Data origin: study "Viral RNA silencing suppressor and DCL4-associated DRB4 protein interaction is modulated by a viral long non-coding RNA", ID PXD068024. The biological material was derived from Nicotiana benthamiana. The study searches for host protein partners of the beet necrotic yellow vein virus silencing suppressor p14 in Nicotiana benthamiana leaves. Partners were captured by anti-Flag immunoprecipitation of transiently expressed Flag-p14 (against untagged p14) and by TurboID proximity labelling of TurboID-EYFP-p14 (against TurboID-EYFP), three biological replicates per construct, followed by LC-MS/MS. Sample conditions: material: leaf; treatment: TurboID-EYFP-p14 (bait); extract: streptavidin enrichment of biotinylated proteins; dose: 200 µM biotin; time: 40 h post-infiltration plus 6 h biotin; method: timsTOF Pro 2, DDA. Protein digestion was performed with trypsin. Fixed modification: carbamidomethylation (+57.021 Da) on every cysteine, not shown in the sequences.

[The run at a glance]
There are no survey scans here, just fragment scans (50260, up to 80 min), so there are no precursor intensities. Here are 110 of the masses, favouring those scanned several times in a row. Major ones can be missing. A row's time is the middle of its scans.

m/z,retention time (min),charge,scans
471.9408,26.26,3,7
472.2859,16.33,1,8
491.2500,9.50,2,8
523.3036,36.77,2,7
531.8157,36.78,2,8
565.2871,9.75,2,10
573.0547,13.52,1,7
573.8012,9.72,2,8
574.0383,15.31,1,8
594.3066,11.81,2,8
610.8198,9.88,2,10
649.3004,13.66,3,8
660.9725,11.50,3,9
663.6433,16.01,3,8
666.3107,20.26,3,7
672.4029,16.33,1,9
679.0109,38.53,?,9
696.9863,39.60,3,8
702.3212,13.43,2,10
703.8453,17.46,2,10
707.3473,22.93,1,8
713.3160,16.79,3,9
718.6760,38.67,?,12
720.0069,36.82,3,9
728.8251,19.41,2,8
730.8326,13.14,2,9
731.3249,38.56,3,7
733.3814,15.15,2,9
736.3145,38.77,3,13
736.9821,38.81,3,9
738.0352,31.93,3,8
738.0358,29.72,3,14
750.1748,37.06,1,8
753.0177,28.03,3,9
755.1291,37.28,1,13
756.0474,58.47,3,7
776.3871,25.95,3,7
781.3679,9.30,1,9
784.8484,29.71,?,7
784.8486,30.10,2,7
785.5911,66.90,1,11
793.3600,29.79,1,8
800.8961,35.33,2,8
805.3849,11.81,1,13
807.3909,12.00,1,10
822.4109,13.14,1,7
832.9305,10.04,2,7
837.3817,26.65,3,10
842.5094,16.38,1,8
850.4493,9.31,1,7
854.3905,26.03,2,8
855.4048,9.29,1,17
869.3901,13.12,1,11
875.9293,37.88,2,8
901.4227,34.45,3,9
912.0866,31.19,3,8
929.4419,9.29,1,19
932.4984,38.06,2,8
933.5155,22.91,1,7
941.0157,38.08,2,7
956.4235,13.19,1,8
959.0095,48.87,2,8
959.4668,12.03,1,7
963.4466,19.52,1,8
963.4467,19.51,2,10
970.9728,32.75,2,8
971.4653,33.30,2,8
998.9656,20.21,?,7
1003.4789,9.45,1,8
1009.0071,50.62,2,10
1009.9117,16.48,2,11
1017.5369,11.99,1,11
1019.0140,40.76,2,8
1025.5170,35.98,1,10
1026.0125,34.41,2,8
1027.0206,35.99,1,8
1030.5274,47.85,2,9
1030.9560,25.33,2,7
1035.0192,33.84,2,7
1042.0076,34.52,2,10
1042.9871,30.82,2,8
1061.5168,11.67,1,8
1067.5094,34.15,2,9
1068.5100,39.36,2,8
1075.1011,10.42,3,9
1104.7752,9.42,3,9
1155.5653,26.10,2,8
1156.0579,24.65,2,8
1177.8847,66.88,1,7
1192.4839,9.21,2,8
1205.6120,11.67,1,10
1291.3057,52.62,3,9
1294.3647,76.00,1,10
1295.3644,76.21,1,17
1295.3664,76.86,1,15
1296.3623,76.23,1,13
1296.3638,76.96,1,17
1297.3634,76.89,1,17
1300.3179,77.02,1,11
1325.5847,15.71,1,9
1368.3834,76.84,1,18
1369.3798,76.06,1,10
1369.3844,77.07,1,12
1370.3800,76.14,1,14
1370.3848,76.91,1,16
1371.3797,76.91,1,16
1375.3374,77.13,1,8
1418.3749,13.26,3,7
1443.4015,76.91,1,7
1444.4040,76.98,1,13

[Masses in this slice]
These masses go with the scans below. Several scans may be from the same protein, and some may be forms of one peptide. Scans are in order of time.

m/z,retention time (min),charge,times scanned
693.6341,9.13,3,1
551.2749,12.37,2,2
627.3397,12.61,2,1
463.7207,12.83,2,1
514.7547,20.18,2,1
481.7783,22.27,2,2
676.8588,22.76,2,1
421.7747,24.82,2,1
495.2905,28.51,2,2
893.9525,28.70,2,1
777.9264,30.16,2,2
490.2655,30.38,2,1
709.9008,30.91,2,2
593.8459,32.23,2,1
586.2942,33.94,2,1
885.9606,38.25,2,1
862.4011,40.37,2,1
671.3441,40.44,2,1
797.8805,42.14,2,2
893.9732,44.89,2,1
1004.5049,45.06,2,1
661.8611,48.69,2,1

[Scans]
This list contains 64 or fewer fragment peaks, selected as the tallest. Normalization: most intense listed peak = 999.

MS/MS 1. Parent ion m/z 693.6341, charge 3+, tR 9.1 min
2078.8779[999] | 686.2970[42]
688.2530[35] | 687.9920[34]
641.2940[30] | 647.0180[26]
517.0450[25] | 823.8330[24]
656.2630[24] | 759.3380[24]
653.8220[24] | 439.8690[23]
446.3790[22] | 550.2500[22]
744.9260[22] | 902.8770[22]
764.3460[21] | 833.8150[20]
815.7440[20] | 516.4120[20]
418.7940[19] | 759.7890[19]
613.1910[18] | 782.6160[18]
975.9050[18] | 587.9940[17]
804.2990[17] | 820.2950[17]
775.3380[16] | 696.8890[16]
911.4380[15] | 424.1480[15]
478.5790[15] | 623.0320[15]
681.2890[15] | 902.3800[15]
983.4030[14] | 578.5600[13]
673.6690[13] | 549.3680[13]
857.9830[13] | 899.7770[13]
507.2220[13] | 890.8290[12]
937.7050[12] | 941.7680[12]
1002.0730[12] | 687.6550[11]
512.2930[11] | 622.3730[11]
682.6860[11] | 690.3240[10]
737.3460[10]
Proposed peptides: {"LYDNSDGPDQM[+15.9949]NSNHTVR": 0.60}
From: Translational activator GCN1 isoform X1 (LOC104225374, A0A1U7WMG3, Nicotiana sylvestris), if the peptide is right
Explained peaks:
| m/z | ion |
|---|---|
| 2078.88 | prec |
| 686.30 | y12++ |
| 983.40 | y17++ |
| 512.29 | y4 |

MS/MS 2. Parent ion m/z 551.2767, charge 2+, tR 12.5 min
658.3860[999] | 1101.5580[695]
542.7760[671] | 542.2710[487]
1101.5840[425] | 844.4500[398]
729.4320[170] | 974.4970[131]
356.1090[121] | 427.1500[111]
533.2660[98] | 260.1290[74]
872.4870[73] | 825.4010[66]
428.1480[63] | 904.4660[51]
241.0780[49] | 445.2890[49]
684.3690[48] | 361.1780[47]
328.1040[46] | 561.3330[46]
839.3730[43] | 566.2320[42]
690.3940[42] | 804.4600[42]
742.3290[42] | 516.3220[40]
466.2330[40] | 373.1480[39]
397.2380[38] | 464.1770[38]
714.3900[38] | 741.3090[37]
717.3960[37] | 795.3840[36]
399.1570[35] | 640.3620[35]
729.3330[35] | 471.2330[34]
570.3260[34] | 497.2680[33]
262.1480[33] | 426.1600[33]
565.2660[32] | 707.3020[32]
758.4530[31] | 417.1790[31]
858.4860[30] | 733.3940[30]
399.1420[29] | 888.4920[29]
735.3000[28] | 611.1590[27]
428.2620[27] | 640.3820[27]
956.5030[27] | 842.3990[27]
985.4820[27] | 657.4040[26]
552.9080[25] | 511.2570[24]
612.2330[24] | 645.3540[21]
Proposed peptides: {"QEDAPSLVSR": 0.99}
From: Translational activator GCN1 isoform X1 (LOC104225374, A0A1U7WMG3, Nicotiana sylvestris)
Explained peaks:
| m/z | ion |
|---|---|
| 658.39 | y6 |
| 542.27 | prec-H2O++ |
| 844.45 | y8 |
| 356.11 | b3-NH3 |
| 241.08 | b2-NH3 |
| 561.33 | y5 |
| 262.15 | y2 |
| 426.16 | b4-H2O |
| 640.38 | y6-H2O |

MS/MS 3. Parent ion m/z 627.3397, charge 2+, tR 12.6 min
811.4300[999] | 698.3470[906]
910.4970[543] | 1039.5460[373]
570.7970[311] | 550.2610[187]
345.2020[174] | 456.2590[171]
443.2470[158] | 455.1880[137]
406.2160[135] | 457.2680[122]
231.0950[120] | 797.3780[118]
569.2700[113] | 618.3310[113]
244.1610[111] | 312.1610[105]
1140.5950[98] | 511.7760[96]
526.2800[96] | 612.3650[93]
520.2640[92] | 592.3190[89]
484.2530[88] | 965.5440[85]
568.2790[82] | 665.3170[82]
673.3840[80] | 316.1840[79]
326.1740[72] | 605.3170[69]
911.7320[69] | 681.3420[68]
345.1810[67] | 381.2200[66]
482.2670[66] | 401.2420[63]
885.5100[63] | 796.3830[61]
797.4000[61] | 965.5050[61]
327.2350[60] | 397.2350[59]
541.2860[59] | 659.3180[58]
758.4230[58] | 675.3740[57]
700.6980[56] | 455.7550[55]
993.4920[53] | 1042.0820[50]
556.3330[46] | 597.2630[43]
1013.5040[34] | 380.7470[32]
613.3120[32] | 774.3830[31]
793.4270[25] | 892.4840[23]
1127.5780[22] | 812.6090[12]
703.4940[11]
Proposed peptides: {"LTEVLTDTHPK": 0.99}
From: Translational activator GCN1 isoform X1 (LOC104225374, A0A1U7WMG3, Nicotiana sylvestris)
Explained peaks:
| m/z | ion |
|---|---|
| 811.43 | y7 |
| 698.35 | y6 |
| 910.50 | y8 |
| 1039.55 | y9 |
| 570.80 | y10++ |
| 443.25 | b4 |
| 455.19 | int(TDTH) |
| 406.22 | y7++ |
| 231.10 | int(TE) |
| 618.33 | prec-H2O++ |
| 244.16 | y2 |
| 1140.60 | y10 |
| 316.18 | a3 |
| 326.17 | b3-H2O |
| 381.22 | y3 |
| 482.27 | y4 |
| 455.76 | y8++ |
| 556.33 | b5 |
| 793.43 | y7-H2O |
| 892.48 | y8-H2O |

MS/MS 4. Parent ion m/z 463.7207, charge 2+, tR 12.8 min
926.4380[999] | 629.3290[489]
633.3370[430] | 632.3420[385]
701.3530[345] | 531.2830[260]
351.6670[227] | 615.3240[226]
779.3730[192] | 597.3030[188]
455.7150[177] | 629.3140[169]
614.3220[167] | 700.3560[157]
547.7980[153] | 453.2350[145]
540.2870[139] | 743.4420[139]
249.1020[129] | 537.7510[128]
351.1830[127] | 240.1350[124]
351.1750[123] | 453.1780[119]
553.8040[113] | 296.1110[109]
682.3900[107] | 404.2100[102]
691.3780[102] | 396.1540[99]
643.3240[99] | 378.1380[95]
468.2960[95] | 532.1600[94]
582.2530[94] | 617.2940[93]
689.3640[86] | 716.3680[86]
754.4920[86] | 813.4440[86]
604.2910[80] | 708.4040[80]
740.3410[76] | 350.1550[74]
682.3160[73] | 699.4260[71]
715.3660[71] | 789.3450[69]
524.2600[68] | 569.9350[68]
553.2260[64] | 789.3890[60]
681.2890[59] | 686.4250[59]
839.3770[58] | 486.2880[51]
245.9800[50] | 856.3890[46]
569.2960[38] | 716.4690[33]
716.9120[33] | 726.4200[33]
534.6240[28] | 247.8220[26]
Proposed peptides: {"FM[+15.9949]TGLDAR": 0.70}
From: Translational activator GCN1 isoform X1 (LOC104225374, A0A1U7WMG3, Nicotiana sylvestris), if the peptide is right
Explained peaks:
| m/z | ion |
|---|---|
| 926.44 | prec |
| 632.34 | y6 |
| 531.28 | y5 |
| 779.37 | y7 |
| 614.32 | y6-H2O |
| 453.18 | b4 |
| 396.15 | b3 |
| 617.29 | b6-CH4SO |
| 715.37 | y7-CH4SO |
| 681.29 | b6 |

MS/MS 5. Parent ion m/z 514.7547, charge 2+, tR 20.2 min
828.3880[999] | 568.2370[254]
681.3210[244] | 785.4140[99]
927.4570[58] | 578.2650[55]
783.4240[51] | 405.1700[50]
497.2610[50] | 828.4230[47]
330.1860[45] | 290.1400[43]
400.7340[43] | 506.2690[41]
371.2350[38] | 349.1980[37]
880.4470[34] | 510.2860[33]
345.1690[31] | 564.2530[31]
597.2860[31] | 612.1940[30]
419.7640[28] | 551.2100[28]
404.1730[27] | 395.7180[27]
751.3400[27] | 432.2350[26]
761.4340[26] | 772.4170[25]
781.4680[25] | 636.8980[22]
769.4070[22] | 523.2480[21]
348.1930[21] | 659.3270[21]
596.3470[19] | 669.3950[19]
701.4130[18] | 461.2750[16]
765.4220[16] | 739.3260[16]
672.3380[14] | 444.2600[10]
Proposed peptides: {"TVFIYDDR": 0.99}
From: Translational activator GCN1 isoform X1 (LOC104225374, A0A1U7WMG3, Nicotiana sylvestris)
Explained peaks:
| m/z | ion |
|---|---|
| 828.39 | y6 |
| 568.24 | y4 |
| 681.32 | y5 |
| 927.46 | y7 |
| 405.17 | y3 |
| 551.21 | y4-NH3 |
| 348.19 | b3 |
| 461.28 | b4 |

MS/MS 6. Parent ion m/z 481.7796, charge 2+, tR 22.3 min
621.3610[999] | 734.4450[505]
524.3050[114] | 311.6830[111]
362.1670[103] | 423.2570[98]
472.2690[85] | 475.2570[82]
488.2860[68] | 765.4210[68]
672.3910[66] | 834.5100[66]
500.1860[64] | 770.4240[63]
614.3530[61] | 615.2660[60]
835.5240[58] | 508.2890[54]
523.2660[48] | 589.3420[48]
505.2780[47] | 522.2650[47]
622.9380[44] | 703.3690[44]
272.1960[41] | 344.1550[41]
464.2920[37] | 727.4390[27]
Proposed peptides: {"EVLPTYIK": 0.99}
From: Translational activator GCN1 isoform X1 (LOC104225374, A0A1U7WMG3, Nicotiana sylvestris)
Explained peaks:
| m/z | ion |
|---|---|
| 621.36 | y5 |
| 734.45 | y6 |
| 524.31 | y4 |
| 423.26 | y3 |
| 475.26 | int(LPTY) |
| 703.37 | b6 |

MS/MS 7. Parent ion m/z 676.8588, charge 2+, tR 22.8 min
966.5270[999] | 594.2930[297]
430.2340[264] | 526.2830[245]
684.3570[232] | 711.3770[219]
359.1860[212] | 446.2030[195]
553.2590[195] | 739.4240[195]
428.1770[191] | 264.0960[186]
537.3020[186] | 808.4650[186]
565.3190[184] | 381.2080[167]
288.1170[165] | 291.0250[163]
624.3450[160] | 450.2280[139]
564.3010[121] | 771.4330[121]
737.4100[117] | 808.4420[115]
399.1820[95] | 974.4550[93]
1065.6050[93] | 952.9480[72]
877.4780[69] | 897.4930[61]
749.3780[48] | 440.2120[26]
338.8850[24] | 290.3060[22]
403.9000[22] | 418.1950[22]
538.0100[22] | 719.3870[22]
Proposed peptides: {"SAEVASALSGVYAK": 0.99}
From: Translational activator GCN1 isoform X1 (LOC104225374, A0A1U7WMG3, Nicotiana sylvestris)
Explained peaks:
| m/z | ion |
|---|---|
| 966.53 | y10 |
| 711.38 | b8-H2O |
| 537.30 | y5 |
| 808.47 | y8 |
| 381.21 | y3 |
| 288.12 | b3 |
| 624.35 | y6 |
| 737.41 | y7 |
| 1065.61 | y11 |
| 877.48 | y9-H2O |
| 440.21 | b5-H2O |

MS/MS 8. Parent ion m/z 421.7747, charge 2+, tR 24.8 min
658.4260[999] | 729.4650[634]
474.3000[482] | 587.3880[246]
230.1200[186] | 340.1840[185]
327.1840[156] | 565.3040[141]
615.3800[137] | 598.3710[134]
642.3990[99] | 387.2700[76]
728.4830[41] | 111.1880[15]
Proposed peptides: {"IAALSIVR": 0.99}
From: Translational activator GCN1 isoform X1 (LOC104225374, A0A1U7WMG3, Nicotiana sylvestris)
Explained peaks:
| m/z | ion |
|---|---|
| 658.43 | y6 |
| 729.47 | y7 |
| 474.30 | y4 |
| 587.39 | y5 |
| 387.27 | y3 |

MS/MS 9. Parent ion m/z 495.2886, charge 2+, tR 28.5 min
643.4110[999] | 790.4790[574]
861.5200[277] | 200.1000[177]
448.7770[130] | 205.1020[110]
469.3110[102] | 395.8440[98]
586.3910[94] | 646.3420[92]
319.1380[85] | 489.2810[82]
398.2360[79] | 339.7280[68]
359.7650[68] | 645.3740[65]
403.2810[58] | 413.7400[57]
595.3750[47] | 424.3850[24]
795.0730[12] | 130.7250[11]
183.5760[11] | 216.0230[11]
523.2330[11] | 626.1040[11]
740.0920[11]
Proposed peptides: {"GAAFGLAGVVK": 0.90}
From: Translational activator GCN1 isoform X1 (LOC104225374, A0A1U7WMG3, Nicotiana sylvestris)
Explained peaks:
| m/z | ion |
|---|---|
| 643.41 | y7 |
| 790.48 | y8 |
| 861.52 | y9 |
| 200.10 | b3 |
| 586.39 | y6 |

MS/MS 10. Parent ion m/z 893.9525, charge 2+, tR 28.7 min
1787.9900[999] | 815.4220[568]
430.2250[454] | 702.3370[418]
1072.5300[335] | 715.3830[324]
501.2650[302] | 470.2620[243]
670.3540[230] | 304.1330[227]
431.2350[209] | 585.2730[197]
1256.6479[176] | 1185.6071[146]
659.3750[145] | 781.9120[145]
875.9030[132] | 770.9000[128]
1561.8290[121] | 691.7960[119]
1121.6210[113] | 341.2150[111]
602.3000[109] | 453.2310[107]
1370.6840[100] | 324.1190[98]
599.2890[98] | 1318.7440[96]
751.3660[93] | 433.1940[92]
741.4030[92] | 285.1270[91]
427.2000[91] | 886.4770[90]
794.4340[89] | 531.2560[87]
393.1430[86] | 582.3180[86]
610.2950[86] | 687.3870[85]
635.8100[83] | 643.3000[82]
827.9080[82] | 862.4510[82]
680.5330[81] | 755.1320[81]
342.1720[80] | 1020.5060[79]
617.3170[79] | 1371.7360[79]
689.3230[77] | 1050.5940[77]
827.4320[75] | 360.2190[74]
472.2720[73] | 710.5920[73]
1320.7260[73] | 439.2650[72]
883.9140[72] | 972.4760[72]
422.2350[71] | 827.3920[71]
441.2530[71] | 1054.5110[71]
Proposed peptides: {"VGM[+15.9949]INALQELSNAPEGK": 0.99}
From: Translational activator GCN1 isoform X1 (LOC104225374, A0A1U7WMG3, Nicotiana sylvestris)
Explained peaks:
| m/z | ion |
|---|---|
| 815.42 | y8 |
| 430.23 | y4 |
| 702.34 | y7 |
| 1072.53 | y10 |
| 715.38 | b7 |
| 501.27 | y5 |
| 304.13 | b3 |
| 585.27 | b6-NH3 |
| 1256.65 | y12 |
| 1185.61 | y11 |
| 602.30 | b6 |
| 1370.68 | y13 |
| 531.26 | b5 |
| 687.39 | a7 |
| 972.48 | b9 |
| 1054.51 | y10-H2O |

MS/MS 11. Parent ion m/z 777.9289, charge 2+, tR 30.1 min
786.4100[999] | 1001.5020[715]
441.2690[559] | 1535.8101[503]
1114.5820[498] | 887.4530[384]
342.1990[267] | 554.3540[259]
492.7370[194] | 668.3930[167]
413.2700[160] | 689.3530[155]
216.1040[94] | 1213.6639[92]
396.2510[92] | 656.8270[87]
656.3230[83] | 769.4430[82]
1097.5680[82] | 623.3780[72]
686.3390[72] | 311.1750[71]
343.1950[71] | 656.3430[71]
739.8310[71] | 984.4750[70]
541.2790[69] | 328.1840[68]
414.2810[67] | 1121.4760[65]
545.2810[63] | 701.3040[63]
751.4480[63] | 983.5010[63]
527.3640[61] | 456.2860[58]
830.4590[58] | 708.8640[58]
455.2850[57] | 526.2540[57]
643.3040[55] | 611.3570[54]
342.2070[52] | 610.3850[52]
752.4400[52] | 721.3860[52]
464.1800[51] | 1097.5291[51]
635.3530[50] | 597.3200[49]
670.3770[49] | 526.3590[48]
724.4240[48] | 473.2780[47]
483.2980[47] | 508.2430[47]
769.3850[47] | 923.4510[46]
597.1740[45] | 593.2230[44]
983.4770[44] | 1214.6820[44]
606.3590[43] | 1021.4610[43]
Proposed peptides: {"LLDVLNTPSEAVQR": 0.99}
From: Translational activator GCN1 isoform X1 (LOC104225374, A0A1U7WMG3, Nicotiana sylvestris)
Explained peaks:
| m/z | ion |
|---|---|
| 786.41 | y7 |
| 1001.50 | y9 |
| 441.27 | b4 |
| 1114.58 | y10 |
| 887.45 | y8 |
| 342.20 | b3 |
| 554.35 | b5 |
| 492.74 | y9-NH3++ |
| 668.39 | b6 |
| 689.35 | y6 |
| 1213.66 | y11 |
| 656.83 | y12-NH3++ M+1 |
| 656.32 | y12-NH3++ |
| 769.44 | b7 |
| 1097.57 | y10-NH3 |
| 984.48 | y9-NH3 |
| 328.18 | int(LDV) |
| 751.45 | b7-H2O |
| 983.50 | y9-H2O |
| 721.39 | y13++ |
| 526.36 | a5 |
| 473.28 | y4 |
| 769.39 | y7-NH3 |

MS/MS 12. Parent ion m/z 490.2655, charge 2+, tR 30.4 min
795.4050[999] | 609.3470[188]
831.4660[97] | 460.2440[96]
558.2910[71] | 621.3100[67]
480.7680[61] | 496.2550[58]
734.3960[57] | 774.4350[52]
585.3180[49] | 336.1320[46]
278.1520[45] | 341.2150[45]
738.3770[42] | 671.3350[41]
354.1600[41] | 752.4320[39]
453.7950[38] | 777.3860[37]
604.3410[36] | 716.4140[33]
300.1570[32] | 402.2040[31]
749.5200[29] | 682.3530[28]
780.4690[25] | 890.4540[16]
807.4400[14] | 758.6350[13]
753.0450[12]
Proposed peptides: {"ALGEIAFMK": 0.95}
From: Translational activator GCN1 isoform X1 (LOC104225374, A0A1U7WMG3, Nicotiana sylvestris)
Explained peaks:
| m/z | ion |
|---|---|
| 795.41 | y7 |
| 609.35 | y5 |
| 496.26 | y4 |
| 278.15 | y2 |
| 738.38 | y6 |
| 777.39 | y7-H2O |

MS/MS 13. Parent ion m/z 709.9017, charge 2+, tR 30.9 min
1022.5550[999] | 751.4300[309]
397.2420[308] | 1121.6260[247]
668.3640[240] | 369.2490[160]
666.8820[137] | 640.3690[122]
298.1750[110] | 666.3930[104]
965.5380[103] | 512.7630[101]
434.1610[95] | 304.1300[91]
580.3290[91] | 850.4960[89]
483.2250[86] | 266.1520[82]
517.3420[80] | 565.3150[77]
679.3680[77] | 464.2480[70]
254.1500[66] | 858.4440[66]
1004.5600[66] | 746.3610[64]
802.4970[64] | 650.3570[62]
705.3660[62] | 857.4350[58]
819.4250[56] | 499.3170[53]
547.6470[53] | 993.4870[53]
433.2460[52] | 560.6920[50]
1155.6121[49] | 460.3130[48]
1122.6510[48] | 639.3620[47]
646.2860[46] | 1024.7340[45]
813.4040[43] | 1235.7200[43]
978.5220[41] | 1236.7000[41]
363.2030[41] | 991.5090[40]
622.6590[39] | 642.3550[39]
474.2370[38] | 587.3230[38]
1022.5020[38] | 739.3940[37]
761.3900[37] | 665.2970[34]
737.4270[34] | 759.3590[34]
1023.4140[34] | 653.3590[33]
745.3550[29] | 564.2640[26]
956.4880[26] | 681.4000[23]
Proposed peptides: {"SPIVGDVAYGTLVK": 0.99}
From: Translational activator GCN1 isoform X1 (LOC104225374, A0A1U7WMG3, Nicotiana sylvestris)
Explained peaks:
| m/z | ion |
|---|---|
| 1022.56 | y10 |
| 751.43 | y7 |
| 397.24 | b4 |
| 1121.63 | y11 |
| 668.36 | b7 |
| 369.25 | a4 |
| 640.37 | a7 |
| 298.18 | b3 |
| 666.39 | y13++ |
| 965.54 | y9 |
| 850.50 | y8 |
| 517.34 | y5 |
| 1004.56 | y10-H2O |
| 650.36 | b7-H2O |
| 499.32 | y5-H2O |
| 1155.61 | b12-H2O |
| 460.31 | y4 |
| 739.39 | b8 |

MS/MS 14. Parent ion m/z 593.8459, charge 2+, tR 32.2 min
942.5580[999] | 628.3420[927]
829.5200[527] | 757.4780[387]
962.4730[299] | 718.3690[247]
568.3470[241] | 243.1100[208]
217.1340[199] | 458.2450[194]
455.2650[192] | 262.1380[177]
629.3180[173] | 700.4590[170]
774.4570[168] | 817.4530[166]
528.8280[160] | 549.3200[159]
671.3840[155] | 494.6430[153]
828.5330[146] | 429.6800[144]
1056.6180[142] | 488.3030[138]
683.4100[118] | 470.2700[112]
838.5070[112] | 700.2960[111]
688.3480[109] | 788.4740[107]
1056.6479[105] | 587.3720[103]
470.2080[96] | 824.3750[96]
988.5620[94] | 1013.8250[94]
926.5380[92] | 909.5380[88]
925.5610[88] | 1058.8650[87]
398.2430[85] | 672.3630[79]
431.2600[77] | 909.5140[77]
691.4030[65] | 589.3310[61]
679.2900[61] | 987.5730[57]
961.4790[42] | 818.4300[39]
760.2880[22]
Proposed peptides: {"MINAGIVIIDK": 0.99}
From: Translational activator GCN1 isoform X1 (LOC104225374, A0A1U7WMG3, Nicotiana sylvestris)
Explained peaks:
| m/z | ion |
|---|---|
| 942.56 | y9 |
| 757.48 | y7 |
| 243.11 | int(NAG) |
| 217.13 | a2 |
| 262.14 | y2 |
| 700.46 | y6 |
| 488.30 | y4 |
| 587.37 | y5 |
| 470.21 | b5-NH3 |
| 925.56 | b9 |

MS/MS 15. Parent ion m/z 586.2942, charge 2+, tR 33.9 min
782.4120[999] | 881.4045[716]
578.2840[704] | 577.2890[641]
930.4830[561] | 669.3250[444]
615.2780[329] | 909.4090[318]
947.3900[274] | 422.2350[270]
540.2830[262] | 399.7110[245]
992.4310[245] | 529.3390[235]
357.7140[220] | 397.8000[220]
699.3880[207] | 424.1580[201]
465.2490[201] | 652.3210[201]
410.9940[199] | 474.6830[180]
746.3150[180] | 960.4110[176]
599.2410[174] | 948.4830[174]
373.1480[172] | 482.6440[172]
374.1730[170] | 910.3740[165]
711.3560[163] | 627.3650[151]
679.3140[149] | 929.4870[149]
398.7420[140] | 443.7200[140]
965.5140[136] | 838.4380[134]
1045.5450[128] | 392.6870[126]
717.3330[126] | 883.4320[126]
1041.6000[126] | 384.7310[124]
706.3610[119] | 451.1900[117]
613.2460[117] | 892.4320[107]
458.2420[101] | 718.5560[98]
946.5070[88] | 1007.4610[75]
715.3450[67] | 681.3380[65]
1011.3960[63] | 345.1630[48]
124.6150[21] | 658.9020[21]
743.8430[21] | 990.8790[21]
Proposed peptides: {"QNFLEMYVK": 0.60}
From: Translational activator GCN1 isoform X1 (LOC104225374, A0A1U7WMG3, Nicotiana sylvestris), if the peptide is right
Explained peaks:
| m/z | ion |
|---|---|
| 782.41 | y6 |
| 577.29 | prec-H2O++ |
| 669.33 | y5 |
| 615.28 | b5-NH3 |
| 540.28 | y4 |
| 465.25 | y7++ |
| 746.32 | b6-NH3 |
| 373.15 | b3-NH3 |
| 374.17 | int(LEM) |
| 929.49 | y7 |
| 1007.46 | b8-H2O |

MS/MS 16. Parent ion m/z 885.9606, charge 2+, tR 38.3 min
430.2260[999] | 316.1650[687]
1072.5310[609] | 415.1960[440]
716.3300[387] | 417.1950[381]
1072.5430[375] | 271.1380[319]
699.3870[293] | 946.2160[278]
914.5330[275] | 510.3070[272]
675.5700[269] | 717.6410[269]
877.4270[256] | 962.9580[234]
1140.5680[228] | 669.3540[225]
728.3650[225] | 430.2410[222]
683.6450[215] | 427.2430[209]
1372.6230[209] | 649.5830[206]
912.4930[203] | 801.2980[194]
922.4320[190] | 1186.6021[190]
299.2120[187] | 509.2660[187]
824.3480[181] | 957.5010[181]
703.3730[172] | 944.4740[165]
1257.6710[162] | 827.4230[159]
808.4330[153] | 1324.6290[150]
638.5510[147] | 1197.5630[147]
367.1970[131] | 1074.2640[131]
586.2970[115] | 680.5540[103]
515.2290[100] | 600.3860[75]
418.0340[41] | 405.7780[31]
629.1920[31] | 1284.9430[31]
Relative to scan 10, the neutral mass is about 15.98 Da lighter. The peaks in common include that scan's y4 and y10. Moved by the same mass: scan 10's b7 to 699.39.
Proposed peptides: {"VGMINALQELSNAPEGK": 0.90}
From: Translational activator GCN1 isoform X1 (LOC104225374, A0A1U7WMG3, Nicotiana sylvestris)
Explained peaks:
| m/z | ion |
|---|---|
| 430.23 | y4 |
| 1072.53 | y10 |
| 699.39 | b7 |
| 877.43 | prec-NH3++ |
| 944.47 | y9 |
| 827.42 | y16-H2O++ |
| 586.30 | b6 |

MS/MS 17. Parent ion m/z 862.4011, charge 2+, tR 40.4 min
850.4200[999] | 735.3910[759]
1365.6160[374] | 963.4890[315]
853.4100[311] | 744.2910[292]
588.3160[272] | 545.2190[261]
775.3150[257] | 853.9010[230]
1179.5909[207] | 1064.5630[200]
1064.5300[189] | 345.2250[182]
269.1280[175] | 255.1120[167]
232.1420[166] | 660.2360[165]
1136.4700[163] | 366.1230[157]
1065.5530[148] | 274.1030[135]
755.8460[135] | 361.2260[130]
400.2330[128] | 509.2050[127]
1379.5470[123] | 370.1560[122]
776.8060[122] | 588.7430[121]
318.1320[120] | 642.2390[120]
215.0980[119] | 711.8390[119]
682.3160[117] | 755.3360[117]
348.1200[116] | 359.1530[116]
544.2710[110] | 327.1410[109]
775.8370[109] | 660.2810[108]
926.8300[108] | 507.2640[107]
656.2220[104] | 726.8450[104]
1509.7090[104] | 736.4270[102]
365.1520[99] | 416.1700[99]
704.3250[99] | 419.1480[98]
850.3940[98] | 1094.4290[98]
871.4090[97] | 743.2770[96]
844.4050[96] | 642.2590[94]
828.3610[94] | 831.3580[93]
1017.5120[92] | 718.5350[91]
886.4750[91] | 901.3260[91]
Proposed peptides: {"DVGSGEDTIDFGWIGR": 0.99}
From: Translational activator GCN1 isoform X1 (LOC104225374, A0A1U7WMG3, Nicotiana sylvestris)
Explained peaks:
| m/z | ion |
|---|---|
| 850.42 | y7 |
| 735.39 | y6 |
| 963.49 | y8 |
| 853.41 | prec-H2O++ |
| 588.32 | y5 |
| 545.22 | b6 |
| 853.90 | prec-NH3++ |
| 1179.59 | y10 |
| 1064.56 | y9 |
| 345.23 | y3 |
| 232.14 | y2 |
| 660.24 | b7 |
| 1136.47 | b11 |
| 274.10 | int(SGE) |
| 642.24 | b7-H2O |
| 359.15 | b4 |
| 726.85 | y13++ |
| 1509.71 | y14 |
| 416.17 | b5 |
| 743.28 | b8-H2O |

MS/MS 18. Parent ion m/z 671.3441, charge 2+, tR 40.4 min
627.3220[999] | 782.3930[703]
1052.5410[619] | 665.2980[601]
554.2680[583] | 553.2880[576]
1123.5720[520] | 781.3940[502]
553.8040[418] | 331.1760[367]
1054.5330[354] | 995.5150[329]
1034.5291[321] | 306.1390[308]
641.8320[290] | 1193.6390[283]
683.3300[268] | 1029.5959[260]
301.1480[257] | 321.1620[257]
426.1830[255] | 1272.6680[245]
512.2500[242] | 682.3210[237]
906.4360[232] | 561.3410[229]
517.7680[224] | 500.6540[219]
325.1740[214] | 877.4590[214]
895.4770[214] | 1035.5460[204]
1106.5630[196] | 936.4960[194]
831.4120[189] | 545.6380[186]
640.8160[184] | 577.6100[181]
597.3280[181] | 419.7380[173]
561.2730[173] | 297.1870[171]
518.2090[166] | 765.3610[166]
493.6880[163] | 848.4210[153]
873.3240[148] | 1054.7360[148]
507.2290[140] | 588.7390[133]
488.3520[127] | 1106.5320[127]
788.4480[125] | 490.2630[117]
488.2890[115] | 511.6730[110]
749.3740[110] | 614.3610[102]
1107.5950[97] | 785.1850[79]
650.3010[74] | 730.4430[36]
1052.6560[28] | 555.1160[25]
Proposed peptides: {"AFAGTLVQFMEK": 0.99}
From: Translational activator GCN1 isoform X1 (LOC104225374, A0A1U7WMG3, Nicotiana sylvestris)
Explained peaks:
| m/z | ion |
|---|---|
| 627.32 | y11-NH3++ |
| 1052.54 | y9 |
| 665.30 | y5-NH3 |
| 554.27 | y4 |
| 553.29 | y10-H2O++ |
| 1123.57 | y10 |
| 781.39 | y6 |
| 995.52 | y8 |
| 1034.53 | y9-H2O |
| 682.32 | y5 |
| 517.77 | y9-H2O++ |
| 877.46 | y7-NH3 |
| 1106.56 | y10-NH3 |
| 488.29 | int(LVQF) |

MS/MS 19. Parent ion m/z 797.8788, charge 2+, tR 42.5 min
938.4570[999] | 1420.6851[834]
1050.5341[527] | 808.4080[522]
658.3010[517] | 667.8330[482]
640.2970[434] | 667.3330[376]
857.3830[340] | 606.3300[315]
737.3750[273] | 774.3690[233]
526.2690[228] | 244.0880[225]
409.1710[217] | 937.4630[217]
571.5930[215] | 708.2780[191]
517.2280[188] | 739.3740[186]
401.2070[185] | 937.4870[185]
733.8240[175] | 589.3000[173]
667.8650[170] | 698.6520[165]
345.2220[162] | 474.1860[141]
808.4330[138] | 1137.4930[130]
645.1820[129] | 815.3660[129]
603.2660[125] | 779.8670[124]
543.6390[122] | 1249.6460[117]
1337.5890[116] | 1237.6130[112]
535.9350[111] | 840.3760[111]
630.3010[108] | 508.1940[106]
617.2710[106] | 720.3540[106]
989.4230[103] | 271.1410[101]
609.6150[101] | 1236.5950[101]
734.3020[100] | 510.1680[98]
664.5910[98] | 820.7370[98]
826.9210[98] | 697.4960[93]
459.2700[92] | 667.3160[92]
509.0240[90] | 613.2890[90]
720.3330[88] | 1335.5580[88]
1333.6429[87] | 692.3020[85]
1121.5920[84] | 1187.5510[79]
Proposed peptides: {"SSSPDAIEAMFNAVR": 0.99}
From: Translational activator GCN1 isoform X1 (LOC104225374, A0A1U7WMG3, Nicotiana sylvestris)
Explained peaks:
| m/z | ion |
|---|---|
| 1420.69 | y13 |
| 1050.53 | y9 |
| 808.41 | y7 |
| 658.30 | b7 |
| 667.83 | y12++ M+1 |
| 640.30 | b7-H2O |
| 667.33 | y12++ |
| 606.33 | y5 |
| 737.38 | y6 |
| 244.09 | b3-H2O |
| 937.46 | y8 |
| 589.30 | y5-NH3 |
| 345.22 | y3 |
| 474.19 | b5 |
| 840.38 | b9-H2O |
| 720.35 | y6-NH3 |
| 989.42 | b10 |
| 1236.60 | y11 |
| 459.27 | y4 |
| 1333.64 | y12 |
| 1121.59 | y10 |

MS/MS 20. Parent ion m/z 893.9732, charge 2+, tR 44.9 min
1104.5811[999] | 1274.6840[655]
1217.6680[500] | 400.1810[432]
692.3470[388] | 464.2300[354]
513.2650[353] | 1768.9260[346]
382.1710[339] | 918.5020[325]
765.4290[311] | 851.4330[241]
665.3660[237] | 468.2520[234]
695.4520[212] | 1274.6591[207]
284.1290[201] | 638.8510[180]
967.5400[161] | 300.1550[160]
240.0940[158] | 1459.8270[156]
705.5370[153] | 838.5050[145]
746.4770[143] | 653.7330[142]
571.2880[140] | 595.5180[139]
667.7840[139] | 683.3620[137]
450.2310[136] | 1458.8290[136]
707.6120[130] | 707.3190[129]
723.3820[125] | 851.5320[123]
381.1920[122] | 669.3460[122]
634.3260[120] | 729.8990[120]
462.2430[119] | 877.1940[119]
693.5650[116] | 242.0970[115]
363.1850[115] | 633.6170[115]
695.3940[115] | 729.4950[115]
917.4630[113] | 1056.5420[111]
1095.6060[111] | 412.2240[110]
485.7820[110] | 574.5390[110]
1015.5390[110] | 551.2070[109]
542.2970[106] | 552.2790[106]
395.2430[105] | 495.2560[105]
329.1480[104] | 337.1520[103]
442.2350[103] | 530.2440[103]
Proposed peptides: {"EQAALGLGELIEVTSEK": 0.99}
From: Translational activator GCN1 isoform X1 (LOC104225374, A0A1U7WMG3, Nicotiana sylvestris)
Explained peaks:
| m/z | ion |
|---|---|
| 1104.58 | y10 |
| 1274.68 | y12 |
| 1217.67 | y11 |
| 400.18 | b4 |
| 692.35 | y6 |
| 464.23 | y4 |
| 513.27 | b5 |
| 382.17 | b4-H2O |
| 918.50 | y8 |
| 765.43 | y15++ |
| 851.43 | b9-H2O |
| 665.37 | b7-H2O |
| 300.16 | int(LGE) |
| 240.09 | b2-H2O |
| 1459.83 | y14 M+1 |
| 683.36 | b7 |
| 1458.83 | y14 |
| 729.90 | y14++ |
| 363.19 | y3 |
| 1095.61 | b11 |
| 552.28 | b6-H2O |
| 495.26 | b5-H2O |
| 329.15 | b3 |

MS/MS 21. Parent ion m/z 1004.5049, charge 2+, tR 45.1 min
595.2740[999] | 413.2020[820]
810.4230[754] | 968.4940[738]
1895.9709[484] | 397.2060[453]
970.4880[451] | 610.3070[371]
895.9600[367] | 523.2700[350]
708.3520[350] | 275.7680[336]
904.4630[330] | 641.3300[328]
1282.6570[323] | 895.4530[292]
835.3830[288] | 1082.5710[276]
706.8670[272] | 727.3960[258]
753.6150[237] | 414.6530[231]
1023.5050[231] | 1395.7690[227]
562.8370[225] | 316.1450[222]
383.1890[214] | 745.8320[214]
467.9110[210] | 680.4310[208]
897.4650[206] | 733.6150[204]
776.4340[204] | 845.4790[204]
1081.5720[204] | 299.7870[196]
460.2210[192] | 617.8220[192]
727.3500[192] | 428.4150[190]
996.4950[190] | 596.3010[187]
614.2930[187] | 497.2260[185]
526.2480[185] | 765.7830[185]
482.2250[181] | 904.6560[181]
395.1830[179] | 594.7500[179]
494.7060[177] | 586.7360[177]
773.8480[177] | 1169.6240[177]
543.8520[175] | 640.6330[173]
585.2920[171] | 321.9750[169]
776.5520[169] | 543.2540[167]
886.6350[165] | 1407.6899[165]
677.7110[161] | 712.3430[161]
Proposed peptides: {"[+42.0106]-ASPVESLNSIASSISTSSTK": 0.99}
From: Translational activator GCN1 isoform X1 (LOC104225374, A0A1U7WMG3, Nicotiana sylvestris)
Explained peaks:
| m/z | ion |
|---|---|
| 595.27 | b6-H2O |
| 413.20 | int(SPVE) |
| 810.42 | y8 |
| 968.49 | y10 |
| 397.21 | b4 |
| 610.31 | y6 |
| 895.96 | y18-NH3++ |
| 523.27 | y5 |
| 708.35 | b7-H2O |
| 904.46 | y18++ |
| 1282.66 | y13 |
| 895.45 | y18-H2O++ |
| 1023.51 | b10-NH3 |
| 897.47 | y9 |
| 1081.57 | y11 |
| 526.25 | b5 |

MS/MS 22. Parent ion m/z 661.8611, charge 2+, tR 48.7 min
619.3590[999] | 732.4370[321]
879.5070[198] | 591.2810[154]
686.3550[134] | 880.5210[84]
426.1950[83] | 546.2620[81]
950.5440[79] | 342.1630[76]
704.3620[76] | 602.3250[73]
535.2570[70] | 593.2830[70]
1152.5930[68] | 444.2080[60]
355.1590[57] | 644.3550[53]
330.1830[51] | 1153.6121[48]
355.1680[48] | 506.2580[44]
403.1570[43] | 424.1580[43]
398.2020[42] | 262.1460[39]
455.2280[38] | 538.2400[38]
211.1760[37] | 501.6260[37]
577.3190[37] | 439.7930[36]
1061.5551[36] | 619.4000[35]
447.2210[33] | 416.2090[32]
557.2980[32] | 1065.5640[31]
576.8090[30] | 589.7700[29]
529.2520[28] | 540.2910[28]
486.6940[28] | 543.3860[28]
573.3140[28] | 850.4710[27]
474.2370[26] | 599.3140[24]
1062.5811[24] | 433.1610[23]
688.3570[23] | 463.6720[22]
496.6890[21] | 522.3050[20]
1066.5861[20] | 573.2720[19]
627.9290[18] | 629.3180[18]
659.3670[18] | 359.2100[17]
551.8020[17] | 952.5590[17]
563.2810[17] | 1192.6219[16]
Proposed peptides: {"GLSDAFIPLFSR": 0.99}
From: Translational activator GCN1 isoform X1 (LOC104225374, A0A1U7WMG3, Nicotiana sylvestris)
Explained peaks:
| m/z | ion |
|---|---|
| 619.36 | y5 |
| 732.44 | y6 |
| 879.51 | y7 |
| 591.28 | b6 |
| 686.36 | b7-H2O |
| 426.20 | b5-H2O |
| 950.54 | y8 |
| 704.36 | b7 |
| 602.33 | y5-NH3 |
| 1152.59 | y10 |
| 444.21 | b5 |
| 355.16 | b4-H2O |
| 262.15 | y2 |
| 1061.56 | b10 |
| 447.22 | int(DAFI) |
| 1065.56 | y9 |
| 576.81 | y10++ |
| 522.31 | y4 |
| 573.27 | b6-H2O |
| 563.28 | a6 |

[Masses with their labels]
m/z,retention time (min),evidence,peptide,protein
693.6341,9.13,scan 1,LYDNSDGPDQM[+15.9949]NSNHTVR (uncertain),"Translational activator GCN1 isoform X1 (A0A1U7WMG3), if the peptide is right"
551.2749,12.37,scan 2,QEDAPSLVSR,Translational activator GCN1 isoform X1 (A0A1U7WMG3)
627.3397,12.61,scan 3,LTEVLTDTHPK,Translational activator GCN1 isoform X1 (A0A1U7WMG3)
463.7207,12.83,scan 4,FM[+15.9949]TGLDAR (uncertain),"Translational activator GCN1 isoform X1 (A0A1U7WMG3), if the peptide is right"
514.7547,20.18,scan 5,TVFIYDDR,Translational activator GCN1 isoform X1 (A0A1U7WMG3)
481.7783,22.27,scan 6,EVLPTYIK,Translational activator GCN1 isoform X1 (A0A1U7WMG3)
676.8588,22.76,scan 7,SAEVASALSGVYAK,Translational activator GCN1 isoform X1 (A0A1U7WMG3)
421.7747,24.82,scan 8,IAALSIVR,Translational activator GCN1 isoform X1 (A0A1U7WMG3)
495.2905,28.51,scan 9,GAAFGLAGVVK,Translational activator GCN1 isoform X1 (A0A1U7WMG3)
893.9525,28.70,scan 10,VGM[+15.9949]INALQELSNAPEGK,Translational activator GCN1 isoform X1 (A0A1U7WMG3)
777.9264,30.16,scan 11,LLDVLNTPSEAVQR,Translational activator GCN1 isoform X1 (A0A1U7WMG3)
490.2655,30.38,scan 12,ALGEIAFMK,Translational activator GCN1 isoform X1 (A0A1U7WMG3)
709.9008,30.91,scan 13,SPIVGDVAYGTLVK,Translational activator GCN1 isoform X1 (A0A1U7WMG3)
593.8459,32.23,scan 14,MINAGIVIIDK,Translational activator GCN1 isoform X1 (A0A1U7WMG3)
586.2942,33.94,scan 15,QNFLEMYVK (uncertain),"Translational activator GCN1 isoform X1 (A0A1U7WMG3), if the peptide is right"
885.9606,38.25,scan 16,VGMINALQELSNAPEGK,Translational activator GCN1 isoform X1 (A0A1U7WMG3)
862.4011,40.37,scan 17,DVGSGEDTIDFGWIGR,Translational activator GCN1 isoform X1 (A0A1U7WMG3)
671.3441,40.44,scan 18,AFAGTLVQFMEK,Translational activator GCN1 isoform X1 (A0A1U7WMG3)
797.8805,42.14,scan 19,SSSPDAIEAMFNAVR,Translational activator GCN1 isoform X1 (A0A1U7WMG3)
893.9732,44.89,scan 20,EQAALGLGELIEVTSEK,Translational activator GCN1 isoform X1 (A0A1U7WMG3)
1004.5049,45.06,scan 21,[+42.0106]-ASPVESLNSIASSISTSSTK,Translational activator GCN1 isoform X1 (A0A1U7WMG3)
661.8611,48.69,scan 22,GLSDAFIPLFSR,Translational activator GCN1 isoform X1 (A0A1U7WMG3)

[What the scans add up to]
- Scans 2, 3, 5, 6, 7, 8, 9, 10, 11, 12, 13, 14, 16, 17, 18, 19, 20, 21 and 22: 18 peptides of Translational activator GCN1 isoform X1 (LOC104225374, A0A1U7WMG3, Nicotiana sylvestris). These scans cover residues 2-21, 55-62, 75-95, 229-240, 304-311, 317-331, 348-364, 914-927, 1071-1084, 1194-1209, 1251-1261, 1320-1333, 1347-1356, 1372-1382, 1519-1529, 2202-2209 and 2262-2278 of its 2648 residues. Scans 1, 4 and 15 may belong here too.